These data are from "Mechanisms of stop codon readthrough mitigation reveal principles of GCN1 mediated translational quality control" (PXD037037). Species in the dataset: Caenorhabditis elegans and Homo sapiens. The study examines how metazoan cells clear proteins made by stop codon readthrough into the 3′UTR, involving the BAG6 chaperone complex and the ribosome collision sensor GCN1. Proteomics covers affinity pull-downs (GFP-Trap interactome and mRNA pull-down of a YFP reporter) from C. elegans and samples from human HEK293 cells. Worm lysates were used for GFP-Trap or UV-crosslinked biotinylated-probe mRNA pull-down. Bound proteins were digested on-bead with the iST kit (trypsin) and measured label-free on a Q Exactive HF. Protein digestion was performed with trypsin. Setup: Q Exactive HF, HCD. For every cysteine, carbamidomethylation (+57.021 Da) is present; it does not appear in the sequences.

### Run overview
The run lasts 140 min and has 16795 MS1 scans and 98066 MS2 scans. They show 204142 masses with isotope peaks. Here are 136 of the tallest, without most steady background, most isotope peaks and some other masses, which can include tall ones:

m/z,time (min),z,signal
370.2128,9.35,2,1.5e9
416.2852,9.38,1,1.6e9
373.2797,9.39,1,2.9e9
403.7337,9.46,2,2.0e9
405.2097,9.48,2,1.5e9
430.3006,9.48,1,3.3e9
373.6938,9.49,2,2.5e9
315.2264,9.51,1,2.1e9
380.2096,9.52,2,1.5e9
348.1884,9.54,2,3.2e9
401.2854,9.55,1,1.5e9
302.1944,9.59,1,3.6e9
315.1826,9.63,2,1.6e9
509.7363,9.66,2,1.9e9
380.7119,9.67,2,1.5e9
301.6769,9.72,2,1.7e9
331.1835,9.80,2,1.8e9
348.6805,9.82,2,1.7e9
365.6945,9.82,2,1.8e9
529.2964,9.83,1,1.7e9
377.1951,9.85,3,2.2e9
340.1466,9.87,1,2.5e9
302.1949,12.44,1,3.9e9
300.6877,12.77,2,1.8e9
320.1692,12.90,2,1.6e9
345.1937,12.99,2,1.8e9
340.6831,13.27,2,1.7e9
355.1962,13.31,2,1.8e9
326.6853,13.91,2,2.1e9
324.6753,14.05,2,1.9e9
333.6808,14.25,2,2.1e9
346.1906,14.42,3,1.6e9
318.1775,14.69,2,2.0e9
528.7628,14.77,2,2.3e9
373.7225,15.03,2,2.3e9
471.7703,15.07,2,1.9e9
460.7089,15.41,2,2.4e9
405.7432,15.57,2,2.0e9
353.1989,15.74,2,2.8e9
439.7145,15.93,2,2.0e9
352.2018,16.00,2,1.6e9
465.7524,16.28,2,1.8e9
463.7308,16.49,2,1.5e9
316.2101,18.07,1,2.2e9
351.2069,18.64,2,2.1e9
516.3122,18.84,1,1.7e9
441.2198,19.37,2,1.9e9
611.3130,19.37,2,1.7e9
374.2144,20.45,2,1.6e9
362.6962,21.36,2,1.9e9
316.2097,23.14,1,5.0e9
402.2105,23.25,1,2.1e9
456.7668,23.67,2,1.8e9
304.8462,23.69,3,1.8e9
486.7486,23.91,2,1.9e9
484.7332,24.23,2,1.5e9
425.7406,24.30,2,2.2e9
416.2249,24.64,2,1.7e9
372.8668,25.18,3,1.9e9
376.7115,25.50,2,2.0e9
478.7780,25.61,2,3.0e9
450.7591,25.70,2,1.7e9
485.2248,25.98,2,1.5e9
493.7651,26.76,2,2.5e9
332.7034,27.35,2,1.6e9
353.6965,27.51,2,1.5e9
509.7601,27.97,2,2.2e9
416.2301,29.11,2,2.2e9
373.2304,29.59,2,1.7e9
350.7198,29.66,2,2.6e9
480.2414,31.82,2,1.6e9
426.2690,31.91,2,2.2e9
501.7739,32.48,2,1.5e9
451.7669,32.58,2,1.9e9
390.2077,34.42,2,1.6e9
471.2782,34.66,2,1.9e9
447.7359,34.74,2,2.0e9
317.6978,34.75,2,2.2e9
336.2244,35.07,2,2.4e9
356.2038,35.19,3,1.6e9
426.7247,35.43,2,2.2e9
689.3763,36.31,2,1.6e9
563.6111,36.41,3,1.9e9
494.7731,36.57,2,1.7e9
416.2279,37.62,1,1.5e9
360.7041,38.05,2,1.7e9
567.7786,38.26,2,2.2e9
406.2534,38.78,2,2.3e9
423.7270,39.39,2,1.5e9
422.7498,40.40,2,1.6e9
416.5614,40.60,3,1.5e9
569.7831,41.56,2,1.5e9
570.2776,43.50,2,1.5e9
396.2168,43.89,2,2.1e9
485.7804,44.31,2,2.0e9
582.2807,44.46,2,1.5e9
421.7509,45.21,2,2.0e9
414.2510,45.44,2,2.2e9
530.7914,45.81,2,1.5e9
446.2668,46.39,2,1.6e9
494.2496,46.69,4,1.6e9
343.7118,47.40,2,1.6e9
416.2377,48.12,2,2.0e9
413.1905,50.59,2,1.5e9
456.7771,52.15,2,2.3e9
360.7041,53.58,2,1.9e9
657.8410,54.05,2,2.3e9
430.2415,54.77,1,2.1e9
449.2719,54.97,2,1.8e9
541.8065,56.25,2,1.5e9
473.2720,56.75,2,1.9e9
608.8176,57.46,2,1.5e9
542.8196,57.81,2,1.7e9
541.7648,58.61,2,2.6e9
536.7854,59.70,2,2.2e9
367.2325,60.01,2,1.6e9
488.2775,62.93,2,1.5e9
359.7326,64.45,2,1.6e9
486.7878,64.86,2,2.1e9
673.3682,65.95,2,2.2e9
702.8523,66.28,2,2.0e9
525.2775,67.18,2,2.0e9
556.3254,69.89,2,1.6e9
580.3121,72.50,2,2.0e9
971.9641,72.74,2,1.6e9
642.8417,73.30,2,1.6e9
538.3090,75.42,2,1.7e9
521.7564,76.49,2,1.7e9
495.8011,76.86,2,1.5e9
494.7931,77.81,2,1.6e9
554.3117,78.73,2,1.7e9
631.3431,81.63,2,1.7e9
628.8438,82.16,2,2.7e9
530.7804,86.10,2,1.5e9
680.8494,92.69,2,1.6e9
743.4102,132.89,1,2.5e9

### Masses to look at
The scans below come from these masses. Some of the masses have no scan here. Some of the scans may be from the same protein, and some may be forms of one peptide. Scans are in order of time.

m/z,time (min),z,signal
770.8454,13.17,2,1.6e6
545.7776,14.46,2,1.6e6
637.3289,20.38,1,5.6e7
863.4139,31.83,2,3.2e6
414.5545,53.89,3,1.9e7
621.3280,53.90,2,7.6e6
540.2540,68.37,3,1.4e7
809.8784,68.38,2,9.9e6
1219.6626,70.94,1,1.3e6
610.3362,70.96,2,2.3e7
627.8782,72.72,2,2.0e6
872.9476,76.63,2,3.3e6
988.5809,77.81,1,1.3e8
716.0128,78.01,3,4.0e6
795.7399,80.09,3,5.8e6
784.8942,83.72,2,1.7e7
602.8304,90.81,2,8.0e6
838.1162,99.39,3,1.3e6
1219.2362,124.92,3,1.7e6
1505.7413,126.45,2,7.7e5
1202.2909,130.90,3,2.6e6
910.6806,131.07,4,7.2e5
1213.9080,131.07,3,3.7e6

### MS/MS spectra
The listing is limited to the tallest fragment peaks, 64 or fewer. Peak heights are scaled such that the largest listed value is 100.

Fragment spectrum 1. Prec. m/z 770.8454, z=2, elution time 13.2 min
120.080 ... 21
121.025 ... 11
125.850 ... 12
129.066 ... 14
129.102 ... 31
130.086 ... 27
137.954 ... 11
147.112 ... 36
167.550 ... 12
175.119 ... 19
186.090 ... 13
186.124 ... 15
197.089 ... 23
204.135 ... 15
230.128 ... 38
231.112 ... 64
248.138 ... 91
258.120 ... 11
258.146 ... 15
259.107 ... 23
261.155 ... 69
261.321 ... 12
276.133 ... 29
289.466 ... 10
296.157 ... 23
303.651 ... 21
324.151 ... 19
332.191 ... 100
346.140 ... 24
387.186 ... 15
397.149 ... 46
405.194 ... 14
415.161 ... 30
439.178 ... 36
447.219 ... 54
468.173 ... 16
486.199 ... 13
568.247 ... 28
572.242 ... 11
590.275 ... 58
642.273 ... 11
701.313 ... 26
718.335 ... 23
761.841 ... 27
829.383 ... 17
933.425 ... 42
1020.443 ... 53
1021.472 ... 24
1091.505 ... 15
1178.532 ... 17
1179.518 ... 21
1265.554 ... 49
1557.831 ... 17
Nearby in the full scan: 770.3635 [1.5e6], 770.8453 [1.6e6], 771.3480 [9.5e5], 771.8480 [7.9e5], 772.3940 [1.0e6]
Assignments: y1 147.112; y3 405.194; y5 590.275; y6 718.335; y8 933.425; y9 1020.443; y10 1091.505; y11 1178.532; b2 276.133; b12 1265.554; y1-H2O 129.102; y1-NH3 130.086; y2-H2O 258.146; y3-H2O 387.186; y6-NH3 701.313; y7-NH3 829.383; b2-H2O 258.120; b2-NH3 259.107; b3-NH3 346.140; a2 248.138; prec-H2O²⁺ 761.841; immonium F 120.080
Putative peptide: QFSSASSQQGQEEK, very high, 99%
From: Translation initiation factor eIF2B subunit gamma (EIF2B3, Q9NR50, Homo sapiens)

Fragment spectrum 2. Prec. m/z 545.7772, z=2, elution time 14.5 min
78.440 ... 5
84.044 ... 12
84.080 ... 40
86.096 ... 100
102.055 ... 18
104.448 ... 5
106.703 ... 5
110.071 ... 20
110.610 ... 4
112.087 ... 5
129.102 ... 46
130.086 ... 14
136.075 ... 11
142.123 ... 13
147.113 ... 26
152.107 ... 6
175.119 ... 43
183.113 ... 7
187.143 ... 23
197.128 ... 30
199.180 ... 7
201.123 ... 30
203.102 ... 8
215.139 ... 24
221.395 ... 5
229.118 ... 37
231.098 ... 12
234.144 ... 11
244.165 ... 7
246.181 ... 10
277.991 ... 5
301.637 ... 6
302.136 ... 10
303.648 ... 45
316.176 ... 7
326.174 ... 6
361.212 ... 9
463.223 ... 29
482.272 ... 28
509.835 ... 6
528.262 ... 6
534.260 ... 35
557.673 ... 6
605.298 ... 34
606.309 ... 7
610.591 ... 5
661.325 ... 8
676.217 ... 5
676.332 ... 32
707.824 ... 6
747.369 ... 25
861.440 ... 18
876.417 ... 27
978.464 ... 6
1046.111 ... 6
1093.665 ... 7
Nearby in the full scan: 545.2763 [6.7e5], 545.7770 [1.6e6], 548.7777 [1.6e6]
Assignments: y1 175.119; y5 463.223; y6 534.260; y7 605.298; y8 676.332; y9 747.369; y10 876.417; b2 215.139; b2-H2O 197.128; b3-H2O 326.174; a2 187.143; internal TE-CO 203.102; internal TE 231.098; immonium E-H2O 84.044; immonium L/I 86.096; immonium E 102.055; immonium R-NH3 112.087
Putative peptide: LTEAAAAGSGSR, very high, 99%
From: Very-long-chain (3R)-3-hydroxyacyl-CoA dehydratase 1 (HACD1, B0YJ81, Homo sapiens)

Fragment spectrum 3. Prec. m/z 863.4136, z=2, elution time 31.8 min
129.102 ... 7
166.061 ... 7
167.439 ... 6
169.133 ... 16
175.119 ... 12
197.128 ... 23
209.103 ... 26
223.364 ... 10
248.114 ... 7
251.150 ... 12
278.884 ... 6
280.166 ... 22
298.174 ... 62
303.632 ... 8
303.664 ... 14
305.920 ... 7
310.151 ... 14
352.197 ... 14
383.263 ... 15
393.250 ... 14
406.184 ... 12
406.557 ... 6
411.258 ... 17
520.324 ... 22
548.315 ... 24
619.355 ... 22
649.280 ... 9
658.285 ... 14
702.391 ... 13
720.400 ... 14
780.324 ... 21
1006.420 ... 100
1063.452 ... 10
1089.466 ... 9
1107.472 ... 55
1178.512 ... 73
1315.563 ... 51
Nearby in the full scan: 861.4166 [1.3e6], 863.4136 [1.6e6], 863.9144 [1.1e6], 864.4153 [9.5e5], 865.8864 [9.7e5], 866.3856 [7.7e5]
Assignments: y1 175.119; y3 406.184; y7 780.324; y9 1006.420; y10 1107.472; y11 1178.512; y12 1315.563; y12²⁺ 658.285; b2 197.128; b3 298.174; b4 411.258; b5 548.315; b6 619.355; b7 720.400; y10-H2O 1089.466; y12-H2O²⁺ 649.280; b3-H2O 280.166; b4-H2O 393.250; b7-H2O 702.391; a2 169.133; a4 383.263; a5 520.324; internal HA 209.103; internal IH 251.150; internal HAT 310.151; internal TIH 352.197
Putative peptide: PVTIHATPEGTSEACR, very high, 99%
From: Insulin-like growth factor 2 mRNA-binding protein 2 (IGF2BP2, Q9Y6M1, Homo sapiens)

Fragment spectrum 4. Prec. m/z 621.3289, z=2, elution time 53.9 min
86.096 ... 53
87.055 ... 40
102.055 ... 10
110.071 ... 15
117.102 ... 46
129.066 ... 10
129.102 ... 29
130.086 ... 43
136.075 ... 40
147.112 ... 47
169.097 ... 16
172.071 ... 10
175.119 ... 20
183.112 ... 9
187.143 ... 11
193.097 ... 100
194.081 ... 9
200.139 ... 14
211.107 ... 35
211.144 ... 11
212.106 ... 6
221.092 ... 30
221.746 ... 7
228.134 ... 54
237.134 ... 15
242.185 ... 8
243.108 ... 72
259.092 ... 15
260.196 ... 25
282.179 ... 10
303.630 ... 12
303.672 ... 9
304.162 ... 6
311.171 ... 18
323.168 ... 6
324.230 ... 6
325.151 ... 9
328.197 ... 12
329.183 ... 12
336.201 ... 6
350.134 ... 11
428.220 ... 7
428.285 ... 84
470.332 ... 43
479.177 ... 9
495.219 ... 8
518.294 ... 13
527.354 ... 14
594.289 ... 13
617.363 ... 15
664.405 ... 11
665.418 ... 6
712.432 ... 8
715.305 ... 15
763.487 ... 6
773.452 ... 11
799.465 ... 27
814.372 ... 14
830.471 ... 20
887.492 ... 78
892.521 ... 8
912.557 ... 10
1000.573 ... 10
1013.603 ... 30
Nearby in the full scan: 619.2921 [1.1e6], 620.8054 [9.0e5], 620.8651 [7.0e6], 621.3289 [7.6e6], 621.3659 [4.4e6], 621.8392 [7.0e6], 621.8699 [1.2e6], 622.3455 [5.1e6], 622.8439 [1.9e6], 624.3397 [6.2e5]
Assignments: y1 147.112; y2 260.196; y4 428.285; y5 527.354; y6 664.405; y7 763.487; y8 892.521; b2 221.092; b3 350.134; b4 479.177; b6 715.305; b7 814.372; y1-H2O 129.102; y1-NH3 130.086; y2-H2O 242.185; a2 193.097; internal PAL 282.179; internal VHV 336.201; internal EEVH 495.219; immonium L/I 86.096; immonium E 102.055; immonium H 110.071; immonium Y 136.075
Putative peptide: GYEEVHVPALK, very high, 99%
From: U5 small nuclear ribonucleoprotein 200 kDa helicase (SNRNP200, O75643, Homo sapiens)

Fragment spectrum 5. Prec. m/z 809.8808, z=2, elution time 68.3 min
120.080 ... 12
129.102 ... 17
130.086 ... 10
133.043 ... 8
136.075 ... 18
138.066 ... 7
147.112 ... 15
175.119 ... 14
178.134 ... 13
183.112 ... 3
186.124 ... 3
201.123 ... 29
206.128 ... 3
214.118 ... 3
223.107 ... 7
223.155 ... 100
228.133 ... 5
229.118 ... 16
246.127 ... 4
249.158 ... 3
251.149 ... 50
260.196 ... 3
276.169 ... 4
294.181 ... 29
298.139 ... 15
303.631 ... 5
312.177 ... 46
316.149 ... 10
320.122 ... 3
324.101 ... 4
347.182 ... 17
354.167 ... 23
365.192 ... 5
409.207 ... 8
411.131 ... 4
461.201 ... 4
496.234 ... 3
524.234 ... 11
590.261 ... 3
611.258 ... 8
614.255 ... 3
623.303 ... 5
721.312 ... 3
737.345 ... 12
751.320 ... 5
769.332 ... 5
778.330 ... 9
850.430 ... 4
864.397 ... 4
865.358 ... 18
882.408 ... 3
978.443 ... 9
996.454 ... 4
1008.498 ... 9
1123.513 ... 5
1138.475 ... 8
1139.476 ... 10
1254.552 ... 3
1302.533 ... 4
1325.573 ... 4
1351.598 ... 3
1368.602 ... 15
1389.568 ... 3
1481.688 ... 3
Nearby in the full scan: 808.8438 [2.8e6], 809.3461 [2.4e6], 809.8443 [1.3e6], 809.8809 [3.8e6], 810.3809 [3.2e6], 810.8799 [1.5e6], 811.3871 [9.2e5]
Assignments: y1 147.112; y2 294.181; y3 409.207; y4 524.234; y5 623.303; y6 737.345; y7 850.430; y9 1008.498; y10 1123.513; y11 1254.552; y12 1368.602; y13 1481.688; b2 251.149; b3 365.192; b4 496.234; b5 611.258; b7 769.332; b8 882.408; b9 996.454; b12 1325.573; y1-H2O 129.102; y1-NH3 130.086; y2-H2O 276.169; b3-H2O 347.182; b7-H2O 751.320; b8-H2O 864.397; b9-H2O 978.443; a2 223.155; internal NV-CO 186.124; internal NV 214.118; internal IN 228.133; immonium F 120.080
Putative peptide: HINMDGTINVDDFK, very high, 99%
From: U5 small nuclear ribonucleoprotein 200 kDa helicase (SNRNP200, O75643, Homo sapiens)
Probably co-isolated: DLSYCLSGMYDHR [z=2] - y1 175.119; b2 229.118; y2 312.177; b3 316.149; y6 778.330; y7 865.358; y9 1138.475

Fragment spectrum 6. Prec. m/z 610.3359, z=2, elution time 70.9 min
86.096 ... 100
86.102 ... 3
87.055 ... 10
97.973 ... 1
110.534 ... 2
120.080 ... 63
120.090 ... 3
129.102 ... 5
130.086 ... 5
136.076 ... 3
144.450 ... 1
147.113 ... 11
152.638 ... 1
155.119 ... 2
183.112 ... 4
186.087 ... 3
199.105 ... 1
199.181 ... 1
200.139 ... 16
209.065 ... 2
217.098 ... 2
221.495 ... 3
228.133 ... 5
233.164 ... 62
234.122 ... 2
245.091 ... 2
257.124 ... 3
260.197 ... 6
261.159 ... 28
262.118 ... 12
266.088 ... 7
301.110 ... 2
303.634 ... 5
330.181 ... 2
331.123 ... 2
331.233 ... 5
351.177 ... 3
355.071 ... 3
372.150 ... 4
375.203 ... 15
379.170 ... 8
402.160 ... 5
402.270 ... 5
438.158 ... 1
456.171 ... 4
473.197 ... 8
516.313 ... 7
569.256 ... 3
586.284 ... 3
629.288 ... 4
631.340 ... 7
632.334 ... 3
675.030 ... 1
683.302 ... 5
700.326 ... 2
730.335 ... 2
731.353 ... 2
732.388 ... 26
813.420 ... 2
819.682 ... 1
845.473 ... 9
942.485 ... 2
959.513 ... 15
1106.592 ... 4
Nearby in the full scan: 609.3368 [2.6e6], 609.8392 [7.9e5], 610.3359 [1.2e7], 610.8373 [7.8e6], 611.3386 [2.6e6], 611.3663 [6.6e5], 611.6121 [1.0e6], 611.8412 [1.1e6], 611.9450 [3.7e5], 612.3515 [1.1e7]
Assignments: y1 147.113; y2 260.197; y3 331.233; y4 402.270; y5 516.313; y6 631.340; y7 732.388; y8 845.473; y9 959.513; y10 1106.592; b2 261.159; b3 375.203; y1-H2O 129.102; y1-NH3 130.086; a2 233.164; internal NA 186.087; internal NI-CO 200.139; internal NI 228.133; internal FN-CO 234.122; internal NAA 257.124; internal FN 262.118; internal TDN 331.123; internal DNAA 372.150; internal TDNA 402.160; immonium L/I 86.096; immonium N 87.055; immonium F 120.080
Putative peptide: IFNITDNAAIK, very high, 99%
From: Large ribosomal subunit protein uL3m (MRPL3, P09001, Homo sapiens)

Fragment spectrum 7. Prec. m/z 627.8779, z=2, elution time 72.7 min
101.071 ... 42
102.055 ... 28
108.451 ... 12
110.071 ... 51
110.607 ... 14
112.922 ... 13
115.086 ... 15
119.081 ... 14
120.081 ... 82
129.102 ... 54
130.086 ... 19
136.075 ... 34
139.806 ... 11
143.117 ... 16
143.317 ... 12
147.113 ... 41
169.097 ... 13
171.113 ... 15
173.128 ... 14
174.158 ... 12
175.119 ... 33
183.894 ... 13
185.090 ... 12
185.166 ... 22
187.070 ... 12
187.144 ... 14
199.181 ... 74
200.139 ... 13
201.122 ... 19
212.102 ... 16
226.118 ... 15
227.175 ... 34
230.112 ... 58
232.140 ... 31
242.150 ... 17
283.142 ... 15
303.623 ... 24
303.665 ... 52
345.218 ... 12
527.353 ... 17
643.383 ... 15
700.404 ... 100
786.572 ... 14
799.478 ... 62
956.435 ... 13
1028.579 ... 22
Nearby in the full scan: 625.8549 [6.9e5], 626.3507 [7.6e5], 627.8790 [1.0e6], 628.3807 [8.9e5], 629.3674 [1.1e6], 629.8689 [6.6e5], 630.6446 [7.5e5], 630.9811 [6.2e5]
Assignments: y1 175.119; y2 232.140; y3 345.218; y6 643.383; y7 700.404; y8 799.478; y10 1028.579; b2 227.175; a2 199.181; immonium Q 101.071
Putative peptide: LLTQVGAQVLGR, very high, 99%
From: Large ribosomal subunit protein uL3m (MRPL3, P09001, Homo sapiens)

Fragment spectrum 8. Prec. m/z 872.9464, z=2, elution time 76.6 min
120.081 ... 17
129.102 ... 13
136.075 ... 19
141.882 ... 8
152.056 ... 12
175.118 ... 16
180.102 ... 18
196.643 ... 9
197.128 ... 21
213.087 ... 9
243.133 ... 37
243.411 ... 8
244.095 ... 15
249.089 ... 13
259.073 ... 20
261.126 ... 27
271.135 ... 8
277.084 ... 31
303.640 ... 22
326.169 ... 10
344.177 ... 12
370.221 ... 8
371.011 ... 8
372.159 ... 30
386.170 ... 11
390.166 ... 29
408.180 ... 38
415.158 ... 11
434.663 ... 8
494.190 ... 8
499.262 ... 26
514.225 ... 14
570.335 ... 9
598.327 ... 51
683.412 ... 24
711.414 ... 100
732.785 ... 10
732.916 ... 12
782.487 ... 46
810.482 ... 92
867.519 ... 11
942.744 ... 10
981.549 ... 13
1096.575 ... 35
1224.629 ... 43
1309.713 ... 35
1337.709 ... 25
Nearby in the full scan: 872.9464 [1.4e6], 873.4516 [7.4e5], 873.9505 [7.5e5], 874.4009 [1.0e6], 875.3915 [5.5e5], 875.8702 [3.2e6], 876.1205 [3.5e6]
Assignments: y3 408.180; b3 370.221; b4 499.262; b5 598.327; b6 711.414; b7 810.482; b9 981.549; b10 1096.575; b11 1224.629; b12 1337.709; y2-H2O 243.133; y3-H2O 390.166; a5 570.335; a7 782.487; internal NE 244.095; internal M[+15.9949]E-CO 249.089; internal M[+15.9949]E-H2O 259.073; internal LM[+15.9949] 261.126; internal M[+15.9949]E 277.084; internal GNDQ 415.158
Putative peptide: RVNEVIVGNDQLM[+15.9949]EI, very high, 99%
From: Translation initiation factor eIF2B subunit gamma (EIF2B3, Q9NR50, Homo sapiens)

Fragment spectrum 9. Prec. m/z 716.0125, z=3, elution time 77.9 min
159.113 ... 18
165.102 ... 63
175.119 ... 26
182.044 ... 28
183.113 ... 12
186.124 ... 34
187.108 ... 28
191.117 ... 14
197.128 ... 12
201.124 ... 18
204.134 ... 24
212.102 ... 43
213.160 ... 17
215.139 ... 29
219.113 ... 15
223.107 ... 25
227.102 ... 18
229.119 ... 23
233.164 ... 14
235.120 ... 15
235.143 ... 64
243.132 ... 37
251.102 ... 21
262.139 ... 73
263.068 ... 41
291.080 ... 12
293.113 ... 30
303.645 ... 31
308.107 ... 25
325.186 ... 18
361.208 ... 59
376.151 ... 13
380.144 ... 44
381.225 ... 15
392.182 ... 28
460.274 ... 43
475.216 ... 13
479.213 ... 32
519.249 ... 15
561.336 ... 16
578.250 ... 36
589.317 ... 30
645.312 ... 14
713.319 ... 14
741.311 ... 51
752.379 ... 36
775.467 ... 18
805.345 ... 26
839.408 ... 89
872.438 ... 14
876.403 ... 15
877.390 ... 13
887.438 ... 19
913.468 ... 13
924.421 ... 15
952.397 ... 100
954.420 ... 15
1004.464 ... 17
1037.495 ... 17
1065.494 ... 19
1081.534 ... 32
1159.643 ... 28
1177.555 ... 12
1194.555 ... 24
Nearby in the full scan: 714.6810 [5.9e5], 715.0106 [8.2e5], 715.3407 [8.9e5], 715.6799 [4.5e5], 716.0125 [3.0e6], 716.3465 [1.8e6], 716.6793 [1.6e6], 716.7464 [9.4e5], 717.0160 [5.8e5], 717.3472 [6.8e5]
Assignments: y2 262.139; y3 361.208; y4 460.274; y5 589.317; y6 752.379; y7 839.408; y9 1081.534; b2 308.107; b4 578.250; b5 741.311; b7 952.397; b8 1065.494; b9 1194.555; b10-H2O²⁺ 645.312; a5 713.319; a8 1037.495; internal PNI 325.186; internal SYE 380.144; internal YEV 392.182; internal SYEV 479.213
Putative peptide: FCNRYPNIELSYEVVDK, very high, 99%
From: U5 small nuclear ribonucleoprotein 200 kDa helicase (SNRNP200, O75643, Homo sapiens)

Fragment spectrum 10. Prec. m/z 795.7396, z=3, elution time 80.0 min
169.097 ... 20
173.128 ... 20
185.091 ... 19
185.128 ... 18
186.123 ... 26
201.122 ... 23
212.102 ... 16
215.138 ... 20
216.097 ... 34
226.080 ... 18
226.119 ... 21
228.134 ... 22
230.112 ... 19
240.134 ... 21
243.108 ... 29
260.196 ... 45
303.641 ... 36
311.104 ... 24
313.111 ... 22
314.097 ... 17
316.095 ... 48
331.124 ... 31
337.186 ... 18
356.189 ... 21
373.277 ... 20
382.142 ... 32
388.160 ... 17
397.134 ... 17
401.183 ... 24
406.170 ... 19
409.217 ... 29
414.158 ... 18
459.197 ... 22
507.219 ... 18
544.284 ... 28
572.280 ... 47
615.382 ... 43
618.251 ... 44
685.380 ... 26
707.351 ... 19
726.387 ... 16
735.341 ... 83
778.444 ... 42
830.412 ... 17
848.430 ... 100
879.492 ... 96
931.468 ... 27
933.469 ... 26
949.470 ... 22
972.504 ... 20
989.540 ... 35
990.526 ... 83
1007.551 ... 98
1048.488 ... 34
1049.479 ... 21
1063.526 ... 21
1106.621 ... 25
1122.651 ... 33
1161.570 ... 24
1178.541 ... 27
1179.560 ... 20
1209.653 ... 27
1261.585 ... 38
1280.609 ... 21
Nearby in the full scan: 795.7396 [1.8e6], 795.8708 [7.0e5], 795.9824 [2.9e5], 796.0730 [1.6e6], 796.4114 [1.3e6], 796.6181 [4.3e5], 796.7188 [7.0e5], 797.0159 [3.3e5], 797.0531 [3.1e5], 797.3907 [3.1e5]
Assignments: y2 260.196; y3 373.277; y5 615.382; y6 778.444; y7 879.492; y8 1007.551; y9 1106.621; b2 185.128; b4 409.217; b5 572.280; b6 735.341; b7 848.430; b8 949.470; b9 1063.526; b10 1178.541; y8-H2O 989.540; y8-NH3 990.526; b7-H2O 830.412; b8-H2O 931.468; b11-H2O 1261.585; a5 544.284; a6 707.351; internal TV-CO 173.128; internal TV 201.122; internal QT-H2O 212.102; internal IT 215.138; internal TN 216.097; internal VQ 228.134; internal QT 230.112; internal NQ 243.108; internal TND-H2O 313.111; internal TND 331.124; internal NQL 356.189; internal SHY 388.160; internal YNQ 406.170; internal ASHY 459.197; internal QTYN 507.219
Putative peptide: IASHYYITNDTVQTYNQLLK, very high, 99%
From: U5 small nuclear ribonucleoprotein 200 kDa helicase (SNRNP200, O75643, Homo sapiens)

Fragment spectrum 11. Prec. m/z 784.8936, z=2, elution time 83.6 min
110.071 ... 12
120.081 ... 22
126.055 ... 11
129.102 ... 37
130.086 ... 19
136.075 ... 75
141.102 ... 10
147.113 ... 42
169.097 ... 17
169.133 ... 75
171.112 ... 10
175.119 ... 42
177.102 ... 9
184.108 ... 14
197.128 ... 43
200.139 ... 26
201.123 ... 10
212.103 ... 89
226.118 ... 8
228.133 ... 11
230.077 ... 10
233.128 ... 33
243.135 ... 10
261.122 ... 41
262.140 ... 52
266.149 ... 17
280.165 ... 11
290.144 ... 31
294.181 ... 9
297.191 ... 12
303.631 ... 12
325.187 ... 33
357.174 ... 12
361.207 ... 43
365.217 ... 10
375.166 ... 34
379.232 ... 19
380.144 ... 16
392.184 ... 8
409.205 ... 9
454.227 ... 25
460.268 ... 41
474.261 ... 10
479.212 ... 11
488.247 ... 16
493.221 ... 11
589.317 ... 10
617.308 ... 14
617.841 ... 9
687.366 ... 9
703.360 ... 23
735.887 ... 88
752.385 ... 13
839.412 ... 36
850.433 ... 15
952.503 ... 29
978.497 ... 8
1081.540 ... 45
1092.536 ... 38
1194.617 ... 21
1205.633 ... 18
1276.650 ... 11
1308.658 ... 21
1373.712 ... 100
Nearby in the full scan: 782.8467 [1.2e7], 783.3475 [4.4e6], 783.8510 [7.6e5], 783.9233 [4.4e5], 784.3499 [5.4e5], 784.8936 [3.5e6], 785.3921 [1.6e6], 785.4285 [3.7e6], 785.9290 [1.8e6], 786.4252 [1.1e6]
Against scan 9, this peptide measures about 577.24 Da lighter. Shared peaks include that scan's y2, y3, y4, y5, y6, y7 and y9. Moved by the same mass: that scan's b8 to 488.247 (b4 here).
Assignments: y1 147.113; y2 262.140; y3 361.207; y4 460.268; y5 589.317; y6 752.385; y7 839.412; y8 952.503; y9 1081.540; y10 1194.617; y11 1308.658; y12²⁺ 703.360; b2 261.122; b3 375.166; b4 488.247; y1-H2O 129.102; y1-NH3 130.086; a2 233.128; internal PNI 325.187; internal NIE 357.174; internal SYE 380.144; internal PNIE 454.227; internal SYEV 479.212; immonium Y 136.075
Putative peptide: YPNIELSYEVVDK, very high, 99%
From: U5 small nuclear ribonucleoprotein 200 kDa helicase (SNRNP200, O75643, Homo sapiens)
Probably co-isolated: VPPAINQFTQALDR [z=2] - y1 175.119; b2 197.128; y2 290.144; b3 294.181; b4 365.217; y8 978.497; y9 1092.536; y12 1373.712

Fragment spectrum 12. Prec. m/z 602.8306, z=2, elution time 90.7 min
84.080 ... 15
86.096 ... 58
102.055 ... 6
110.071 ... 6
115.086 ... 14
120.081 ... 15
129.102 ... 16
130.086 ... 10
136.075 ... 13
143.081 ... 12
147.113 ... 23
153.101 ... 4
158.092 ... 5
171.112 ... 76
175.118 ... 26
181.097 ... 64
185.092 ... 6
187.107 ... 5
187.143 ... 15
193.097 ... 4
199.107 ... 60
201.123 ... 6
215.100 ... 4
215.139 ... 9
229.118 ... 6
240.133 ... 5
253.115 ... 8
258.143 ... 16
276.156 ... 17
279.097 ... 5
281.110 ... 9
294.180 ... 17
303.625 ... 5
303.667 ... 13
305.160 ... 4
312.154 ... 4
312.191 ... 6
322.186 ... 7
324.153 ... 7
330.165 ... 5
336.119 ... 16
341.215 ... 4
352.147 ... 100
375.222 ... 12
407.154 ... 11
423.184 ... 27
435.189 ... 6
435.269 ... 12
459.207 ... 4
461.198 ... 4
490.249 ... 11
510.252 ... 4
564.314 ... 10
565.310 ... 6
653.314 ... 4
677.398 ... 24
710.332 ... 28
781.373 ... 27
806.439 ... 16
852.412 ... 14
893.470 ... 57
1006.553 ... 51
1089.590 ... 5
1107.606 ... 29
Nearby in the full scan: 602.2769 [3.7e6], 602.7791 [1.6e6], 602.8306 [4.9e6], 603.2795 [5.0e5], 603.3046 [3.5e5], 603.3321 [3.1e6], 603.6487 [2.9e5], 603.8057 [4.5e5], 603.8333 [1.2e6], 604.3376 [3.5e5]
Assignments: y1 175.118; y2 322.186; y3 435.269; y4 564.314; y5 677.398; y6 806.439; y7 893.470; y8 1006.553; y9 1107.606; b2 199.107; b3 312.191; y1-NH3 158.092; y2-NH3 305.160; y9-H2O 1089.590; b2-H2O 181.097; b3-H2O 294.180; b5-H2O 510.252; a2 171.112; internal TL-CO 187.143; internal LS 201.123; internal TL 215.139; internal LSE-H2O 312.154; internal LSE 330.165; internal SEIE 459.207; immonium L/I 86.096; immonium E 102.055; immonium F 120.081
Putative peptide: PTLSEIELFR, very high, 99%
From: U5 small nuclear ribonucleoprotein 200 kDa helicase (SNRNP200, O75643, Homo sapiens)

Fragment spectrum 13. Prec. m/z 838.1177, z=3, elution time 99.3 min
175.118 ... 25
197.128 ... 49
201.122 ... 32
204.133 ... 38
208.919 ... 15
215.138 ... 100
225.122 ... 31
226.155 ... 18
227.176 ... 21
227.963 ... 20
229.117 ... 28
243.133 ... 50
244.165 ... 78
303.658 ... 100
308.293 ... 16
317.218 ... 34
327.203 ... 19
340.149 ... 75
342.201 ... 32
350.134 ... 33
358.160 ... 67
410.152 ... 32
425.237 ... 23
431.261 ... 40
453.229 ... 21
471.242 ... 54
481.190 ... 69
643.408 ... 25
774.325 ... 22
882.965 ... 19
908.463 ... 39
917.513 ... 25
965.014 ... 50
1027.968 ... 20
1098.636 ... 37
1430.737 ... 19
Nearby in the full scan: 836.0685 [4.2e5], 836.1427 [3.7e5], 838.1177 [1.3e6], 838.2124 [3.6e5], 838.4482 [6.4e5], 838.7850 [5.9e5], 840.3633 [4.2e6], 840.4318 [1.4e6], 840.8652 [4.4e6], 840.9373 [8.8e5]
Assignments: y2 204.133; y3 317.218; y4 431.261; y6 643.408; y16²⁺ 908.463; y17²⁺ 965.014; b2 243.133; b3 358.160; b4 471.242; b2-H2O 225.122; b3-H2O 340.149; b4-H2O 453.229; a2 215.138; internal ID-CO 201.122; internal LL 227.176; internal ID 229.117; internal LVN 327.203; internal IDL 342.201
Putative peptide: EIDLLLGQTDDTRYHVLVNLGK, high, 90%
From: U5 small nuclear ribonucleoprotein 200 kDa helicase (SNRNP200, O75643, Homo sapiens)

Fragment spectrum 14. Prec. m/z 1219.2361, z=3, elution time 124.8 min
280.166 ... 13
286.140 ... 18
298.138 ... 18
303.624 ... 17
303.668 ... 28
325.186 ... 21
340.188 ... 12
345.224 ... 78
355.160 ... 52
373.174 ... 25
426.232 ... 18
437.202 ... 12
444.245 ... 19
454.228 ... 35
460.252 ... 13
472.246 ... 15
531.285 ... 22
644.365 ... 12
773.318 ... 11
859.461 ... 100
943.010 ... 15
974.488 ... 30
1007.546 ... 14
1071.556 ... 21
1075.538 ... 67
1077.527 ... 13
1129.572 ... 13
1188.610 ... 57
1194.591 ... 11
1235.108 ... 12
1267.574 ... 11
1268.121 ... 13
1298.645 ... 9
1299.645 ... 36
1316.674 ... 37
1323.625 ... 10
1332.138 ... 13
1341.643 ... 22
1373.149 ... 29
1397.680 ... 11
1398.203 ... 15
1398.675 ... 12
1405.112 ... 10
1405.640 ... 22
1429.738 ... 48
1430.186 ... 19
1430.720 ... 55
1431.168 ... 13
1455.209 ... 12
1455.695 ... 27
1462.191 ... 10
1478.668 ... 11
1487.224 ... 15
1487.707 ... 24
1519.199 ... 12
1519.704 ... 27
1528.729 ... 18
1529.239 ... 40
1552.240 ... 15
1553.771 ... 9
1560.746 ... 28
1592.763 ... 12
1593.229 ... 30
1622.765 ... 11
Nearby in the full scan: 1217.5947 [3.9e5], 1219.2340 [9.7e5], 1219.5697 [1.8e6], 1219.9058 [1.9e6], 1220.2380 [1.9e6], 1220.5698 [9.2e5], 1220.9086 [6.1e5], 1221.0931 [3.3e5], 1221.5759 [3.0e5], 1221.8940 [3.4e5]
Assignments: y3 345.224; y4 460.252; y5 531.285; y6 644.365; y8 859.461; y9 974.488; y10 1075.538; y11 1188.610; y12 1316.674; y13 1429.738; y19²⁺ 1071.556; y26²⁺ 1519.199; y27²⁺ 1592.763; b3 286.140; b4 373.174; b5 472.246; b23²⁺ 1341.643; y12-H2O 1298.645; y12-NH3 1299.645; y27-CH4SO²⁺ 1560.746; b4-H2O 355.160; b5-H2O 454.228; a5 444.245; y26²⁺ 13C 1519.704
Putative peptide: GVESVFDIM[+15.9949]EM[+15.9949]EDEERNALLQLTDSQIADVAR, high, 90%
From: U5 small nuclear ribonucleoprotein 200 kDa helicase (SNRNP200, O75643, Homo sapiens)

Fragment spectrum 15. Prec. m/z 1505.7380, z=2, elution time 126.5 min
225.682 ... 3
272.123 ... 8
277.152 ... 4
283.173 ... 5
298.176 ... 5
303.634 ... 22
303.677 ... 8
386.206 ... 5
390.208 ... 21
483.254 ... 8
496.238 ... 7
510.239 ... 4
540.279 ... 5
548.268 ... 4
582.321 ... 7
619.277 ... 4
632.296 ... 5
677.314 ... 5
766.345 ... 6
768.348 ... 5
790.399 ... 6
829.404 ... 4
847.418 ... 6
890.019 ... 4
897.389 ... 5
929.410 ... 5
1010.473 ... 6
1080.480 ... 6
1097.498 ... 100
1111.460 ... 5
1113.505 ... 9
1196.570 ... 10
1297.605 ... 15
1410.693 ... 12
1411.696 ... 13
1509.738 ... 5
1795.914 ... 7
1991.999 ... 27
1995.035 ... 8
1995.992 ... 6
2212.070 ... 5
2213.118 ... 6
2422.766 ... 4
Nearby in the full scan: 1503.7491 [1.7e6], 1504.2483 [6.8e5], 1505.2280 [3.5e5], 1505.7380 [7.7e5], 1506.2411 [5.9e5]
Assignments: y3 390.208; y5 619.277; y6 766.345; y7 929.410; y9 1097.498; y10 1196.570; y11 1297.605; y12 1410.693; y18 1995.035; y9-NH3 1080.480; b17-H2O 1795.914; b19-H2O 1991.999; internal YL 277.152; internal TVP 298.176; y12 13C 1411.696
Putative peptide: ETAENYLGHTAKNAVITVPAYFNDSQR picked at isotope +1, high, 90%
From: Stress-70 protein, mitochondrial (HSPA9, P38646, Homo sapiens)

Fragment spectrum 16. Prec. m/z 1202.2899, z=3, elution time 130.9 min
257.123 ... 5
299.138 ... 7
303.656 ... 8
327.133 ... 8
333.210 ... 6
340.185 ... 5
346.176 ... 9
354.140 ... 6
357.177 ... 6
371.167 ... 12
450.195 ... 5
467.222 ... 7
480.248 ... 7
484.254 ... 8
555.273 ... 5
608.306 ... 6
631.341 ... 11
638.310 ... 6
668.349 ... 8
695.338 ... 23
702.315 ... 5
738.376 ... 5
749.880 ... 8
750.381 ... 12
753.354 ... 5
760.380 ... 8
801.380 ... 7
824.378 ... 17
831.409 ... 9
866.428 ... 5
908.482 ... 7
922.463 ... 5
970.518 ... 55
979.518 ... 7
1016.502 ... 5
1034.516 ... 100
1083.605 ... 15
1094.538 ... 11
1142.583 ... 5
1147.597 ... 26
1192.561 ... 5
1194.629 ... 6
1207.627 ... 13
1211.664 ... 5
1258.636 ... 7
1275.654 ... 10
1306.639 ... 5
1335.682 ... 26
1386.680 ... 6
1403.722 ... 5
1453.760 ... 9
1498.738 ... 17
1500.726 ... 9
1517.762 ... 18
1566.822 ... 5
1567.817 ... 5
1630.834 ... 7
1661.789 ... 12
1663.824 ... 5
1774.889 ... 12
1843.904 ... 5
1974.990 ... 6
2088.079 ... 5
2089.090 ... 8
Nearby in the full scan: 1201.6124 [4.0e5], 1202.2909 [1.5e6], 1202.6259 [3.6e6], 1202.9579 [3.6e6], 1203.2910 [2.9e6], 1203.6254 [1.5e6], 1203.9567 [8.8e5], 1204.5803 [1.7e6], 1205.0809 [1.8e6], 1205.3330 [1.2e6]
Assignments: y3 333.210; y4 480.248; y5 608.306; y6 695.338; y7 824.378; y9 1034.516; y10 1147.597; y11 1275.654; y12 1403.722; y13 1517.762; y14 1630.834; b4 357.177; b9 908.482; b11 1094.538; b12 1207.627; b13 1335.682; b13²⁺ 668.349; b14 1498.738; b14²⁺ 749.880; b15 1661.789; b15²⁺ 831.409; b16 1774.889; b18 1974.990; b19 2088.079; y6-CH4SO 631.341; y7-CH4SO 760.380; y9-CH4SO 970.518; y9-H2O 1016.502; y10-CH4SO 1083.605; y11-CH4SO 1211.664; y11-NH3 1258.636; y12-NH3 1386.680; y13-CH4SO 1453.760; y13-NH3 1500.726; y13-H2O²⁺ 750.381; y18-H2O 2089.090; b17-H2O 1843.904; b17-H2O²⁺ 922.463; internal QQ 257.123; internal YY-CO 299.138; internal YY 327.133; internal PIE 340.185; internal NQQ 371.167; internal PIESQ 555.273
Putative peptide: GEGILITSHGELQYYLSLLNQQLPIESQM[+15.9949]VSK, very high, 99%
From: U5 small nuclear ribonucleoprotein 200 kDa helicase (SNRNP200, O75643, Homo sapiens)

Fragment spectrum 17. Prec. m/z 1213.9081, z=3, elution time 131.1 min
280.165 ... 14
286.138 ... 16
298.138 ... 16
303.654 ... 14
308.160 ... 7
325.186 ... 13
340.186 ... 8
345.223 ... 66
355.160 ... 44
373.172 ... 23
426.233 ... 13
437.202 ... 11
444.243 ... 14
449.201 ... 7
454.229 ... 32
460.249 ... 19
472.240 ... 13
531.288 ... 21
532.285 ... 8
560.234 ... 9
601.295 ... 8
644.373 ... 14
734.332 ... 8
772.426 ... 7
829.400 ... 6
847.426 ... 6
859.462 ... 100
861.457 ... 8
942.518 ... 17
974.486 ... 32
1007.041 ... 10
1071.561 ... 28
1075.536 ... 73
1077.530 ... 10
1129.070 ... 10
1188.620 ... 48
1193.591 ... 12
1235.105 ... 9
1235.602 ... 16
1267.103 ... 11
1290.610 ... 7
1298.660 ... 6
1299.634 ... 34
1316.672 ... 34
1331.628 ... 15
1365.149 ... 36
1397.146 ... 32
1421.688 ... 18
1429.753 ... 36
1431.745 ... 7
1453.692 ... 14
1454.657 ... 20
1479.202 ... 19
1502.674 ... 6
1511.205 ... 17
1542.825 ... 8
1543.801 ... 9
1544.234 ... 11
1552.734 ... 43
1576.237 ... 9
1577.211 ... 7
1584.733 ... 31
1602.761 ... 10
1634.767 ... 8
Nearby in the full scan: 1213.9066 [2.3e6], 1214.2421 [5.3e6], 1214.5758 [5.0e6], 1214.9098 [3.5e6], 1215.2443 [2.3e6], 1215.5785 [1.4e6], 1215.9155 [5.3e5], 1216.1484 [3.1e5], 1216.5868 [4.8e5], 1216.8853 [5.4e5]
Compared with scan 14, the neutral mass is about 15.98 Da lighter. The peaks in common include scan 14's y6, y8, y9, y10, y11, y12, y13 and y19²⁺. Moved by the same mass, divided by the ion's charge: scan 14's y26²⁺ to 1511.205.
Assignments: y3 345.223; y4 460.249; y5 531.288; y6 644.373; y7 772.426; y8 859.462; y9 974.486; y10 1075.536; y11 1188.620; y12 1316.672; y13 1429.753; y14 1542.825; y17²⁺ 942.518; y18²⁺ 1007.041; y19²⁺ 1071.561; y20²⁺ 1129.070; y21²⁺ 1193.591; y22²⁺ 1267.103; y23²⁺ 1331.628; y24²⁺ 1397.146; y25²⁺ 1453.692; y26²⁺ 1511.205; y27²⁺ 1584.733; b3 286.138; b4 373.172; b5 472.240; b7 734.332; b8 847.426; y12-H2O 1298.660; y12-NH3 1299.634; y22-CH4SO²⁺ 1235.105; y24-CH4SO²⁺ 1365.149; y25-CH4SO²⁺ 1421.688; y26-CH4SO²⁺ 1479.202; y26-NH3²⁺ 1502.674; y27-CH4SO²⁺ 1552.734; y27-NH3²⁺ 1576.237; b4-H2O 355.160; b5-H2O 454.229; b6-H2O 601.295; b8-H2O 829.400; a5 444.243; internal SVFD 449.201; y22-CH4SO²⁺ 13C 1235.602
Putative peptide: GVESVFDIMEM[+15.9949]EDEERNALLQLTDSQIADVAR, very high, 98%
From: U5 small nuclear ribonucleoprotein 200 kDa helicase (SNRNP200, O75643, Homo sapiens)

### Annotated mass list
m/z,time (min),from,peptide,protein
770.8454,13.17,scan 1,QFSSASSQQGQEEK,EIF2B3
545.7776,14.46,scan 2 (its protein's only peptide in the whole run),LTEAAAAGSGSR,HACD1 (rests on one peptide)
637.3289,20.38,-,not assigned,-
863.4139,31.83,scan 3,PVTIHATPEGTSEACR,IGF2BP2
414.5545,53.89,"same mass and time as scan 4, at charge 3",GYEEVHVPALK,SNRNP200
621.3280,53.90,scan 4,GYEEVHVPALK,SNRNP200
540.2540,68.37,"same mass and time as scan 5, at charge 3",HINMDGTINVDDFK,SNRNP200
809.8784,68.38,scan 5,HINMDGTINVDDFK,SNRNP200
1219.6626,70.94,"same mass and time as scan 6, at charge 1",IFNITDNAAIK,MRPL3
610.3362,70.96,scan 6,IFNITDNAAIK,MRPL3
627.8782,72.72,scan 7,LLTQVGAQVLGR,MRPL3
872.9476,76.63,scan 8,RVNEVIVGNDQLM[+15.9949]EI,EIF2B3
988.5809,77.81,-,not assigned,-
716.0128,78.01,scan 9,FCNRYPNIELSYEVVDK,SNRNP200
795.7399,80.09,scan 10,IASHYYITNDTVQTYNQLLK,SNRNP200
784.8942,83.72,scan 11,YPNIELSYEVVDK,SNRNP200
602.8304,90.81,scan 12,PTLSEIELFR,SNRNP200
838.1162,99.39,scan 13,EIDLLLGQTDDTRYHVLVNLGK,SNRNP200
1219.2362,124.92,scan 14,GVESVFDIM[+15.9949]EM[+15.9949]EDEERNALLQLTDSQIADVAR,SNRNP200
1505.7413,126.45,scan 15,ETAENYLGHTAKNAVITVPAYFNDSQR picked at isotope +1,HSPA9
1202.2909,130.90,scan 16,GEGILITSHGELQYYLSLLNQQLPIESQM[+15.9949]VSK,SNRNP200
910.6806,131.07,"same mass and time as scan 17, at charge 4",GVESVFDIMEM[+15.9949]EDEERNALLQLTDSQIADVAR,SNRNP200
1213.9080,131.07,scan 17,GVESVFDIMEM[+15.9949]EDEERNALLQLTDSQIADVAR,SNRNP200

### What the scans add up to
- Scans 1 and 8: 2 peptides of Translation initiation factor eIF2B subunit gamma (EIF2B3, Q9NR50, Homo sapiens). These scans cover residues 236-249 and 438-452 of its 452 residues.
- Scans 4, 5, 9, 10, 11, 12, 13, 14, 16 and 17: 9 peptides of U5 small nuclear ribonucleoprotein 200 kDa helicase (SNRNP200, O75643, Homo sapiens). These scans cover residues 156-177, 441-451, 524-537, 865-896, 987-1016 and 1978-2026 of its 2136 residues.
- Scans 6 and 7: 2 peptides of Large ribosomal subunit protein uL3m (MRPL3, P09001, Homo sapiens). These scans cover residues 6-17 and 178-188 of its 348 residues.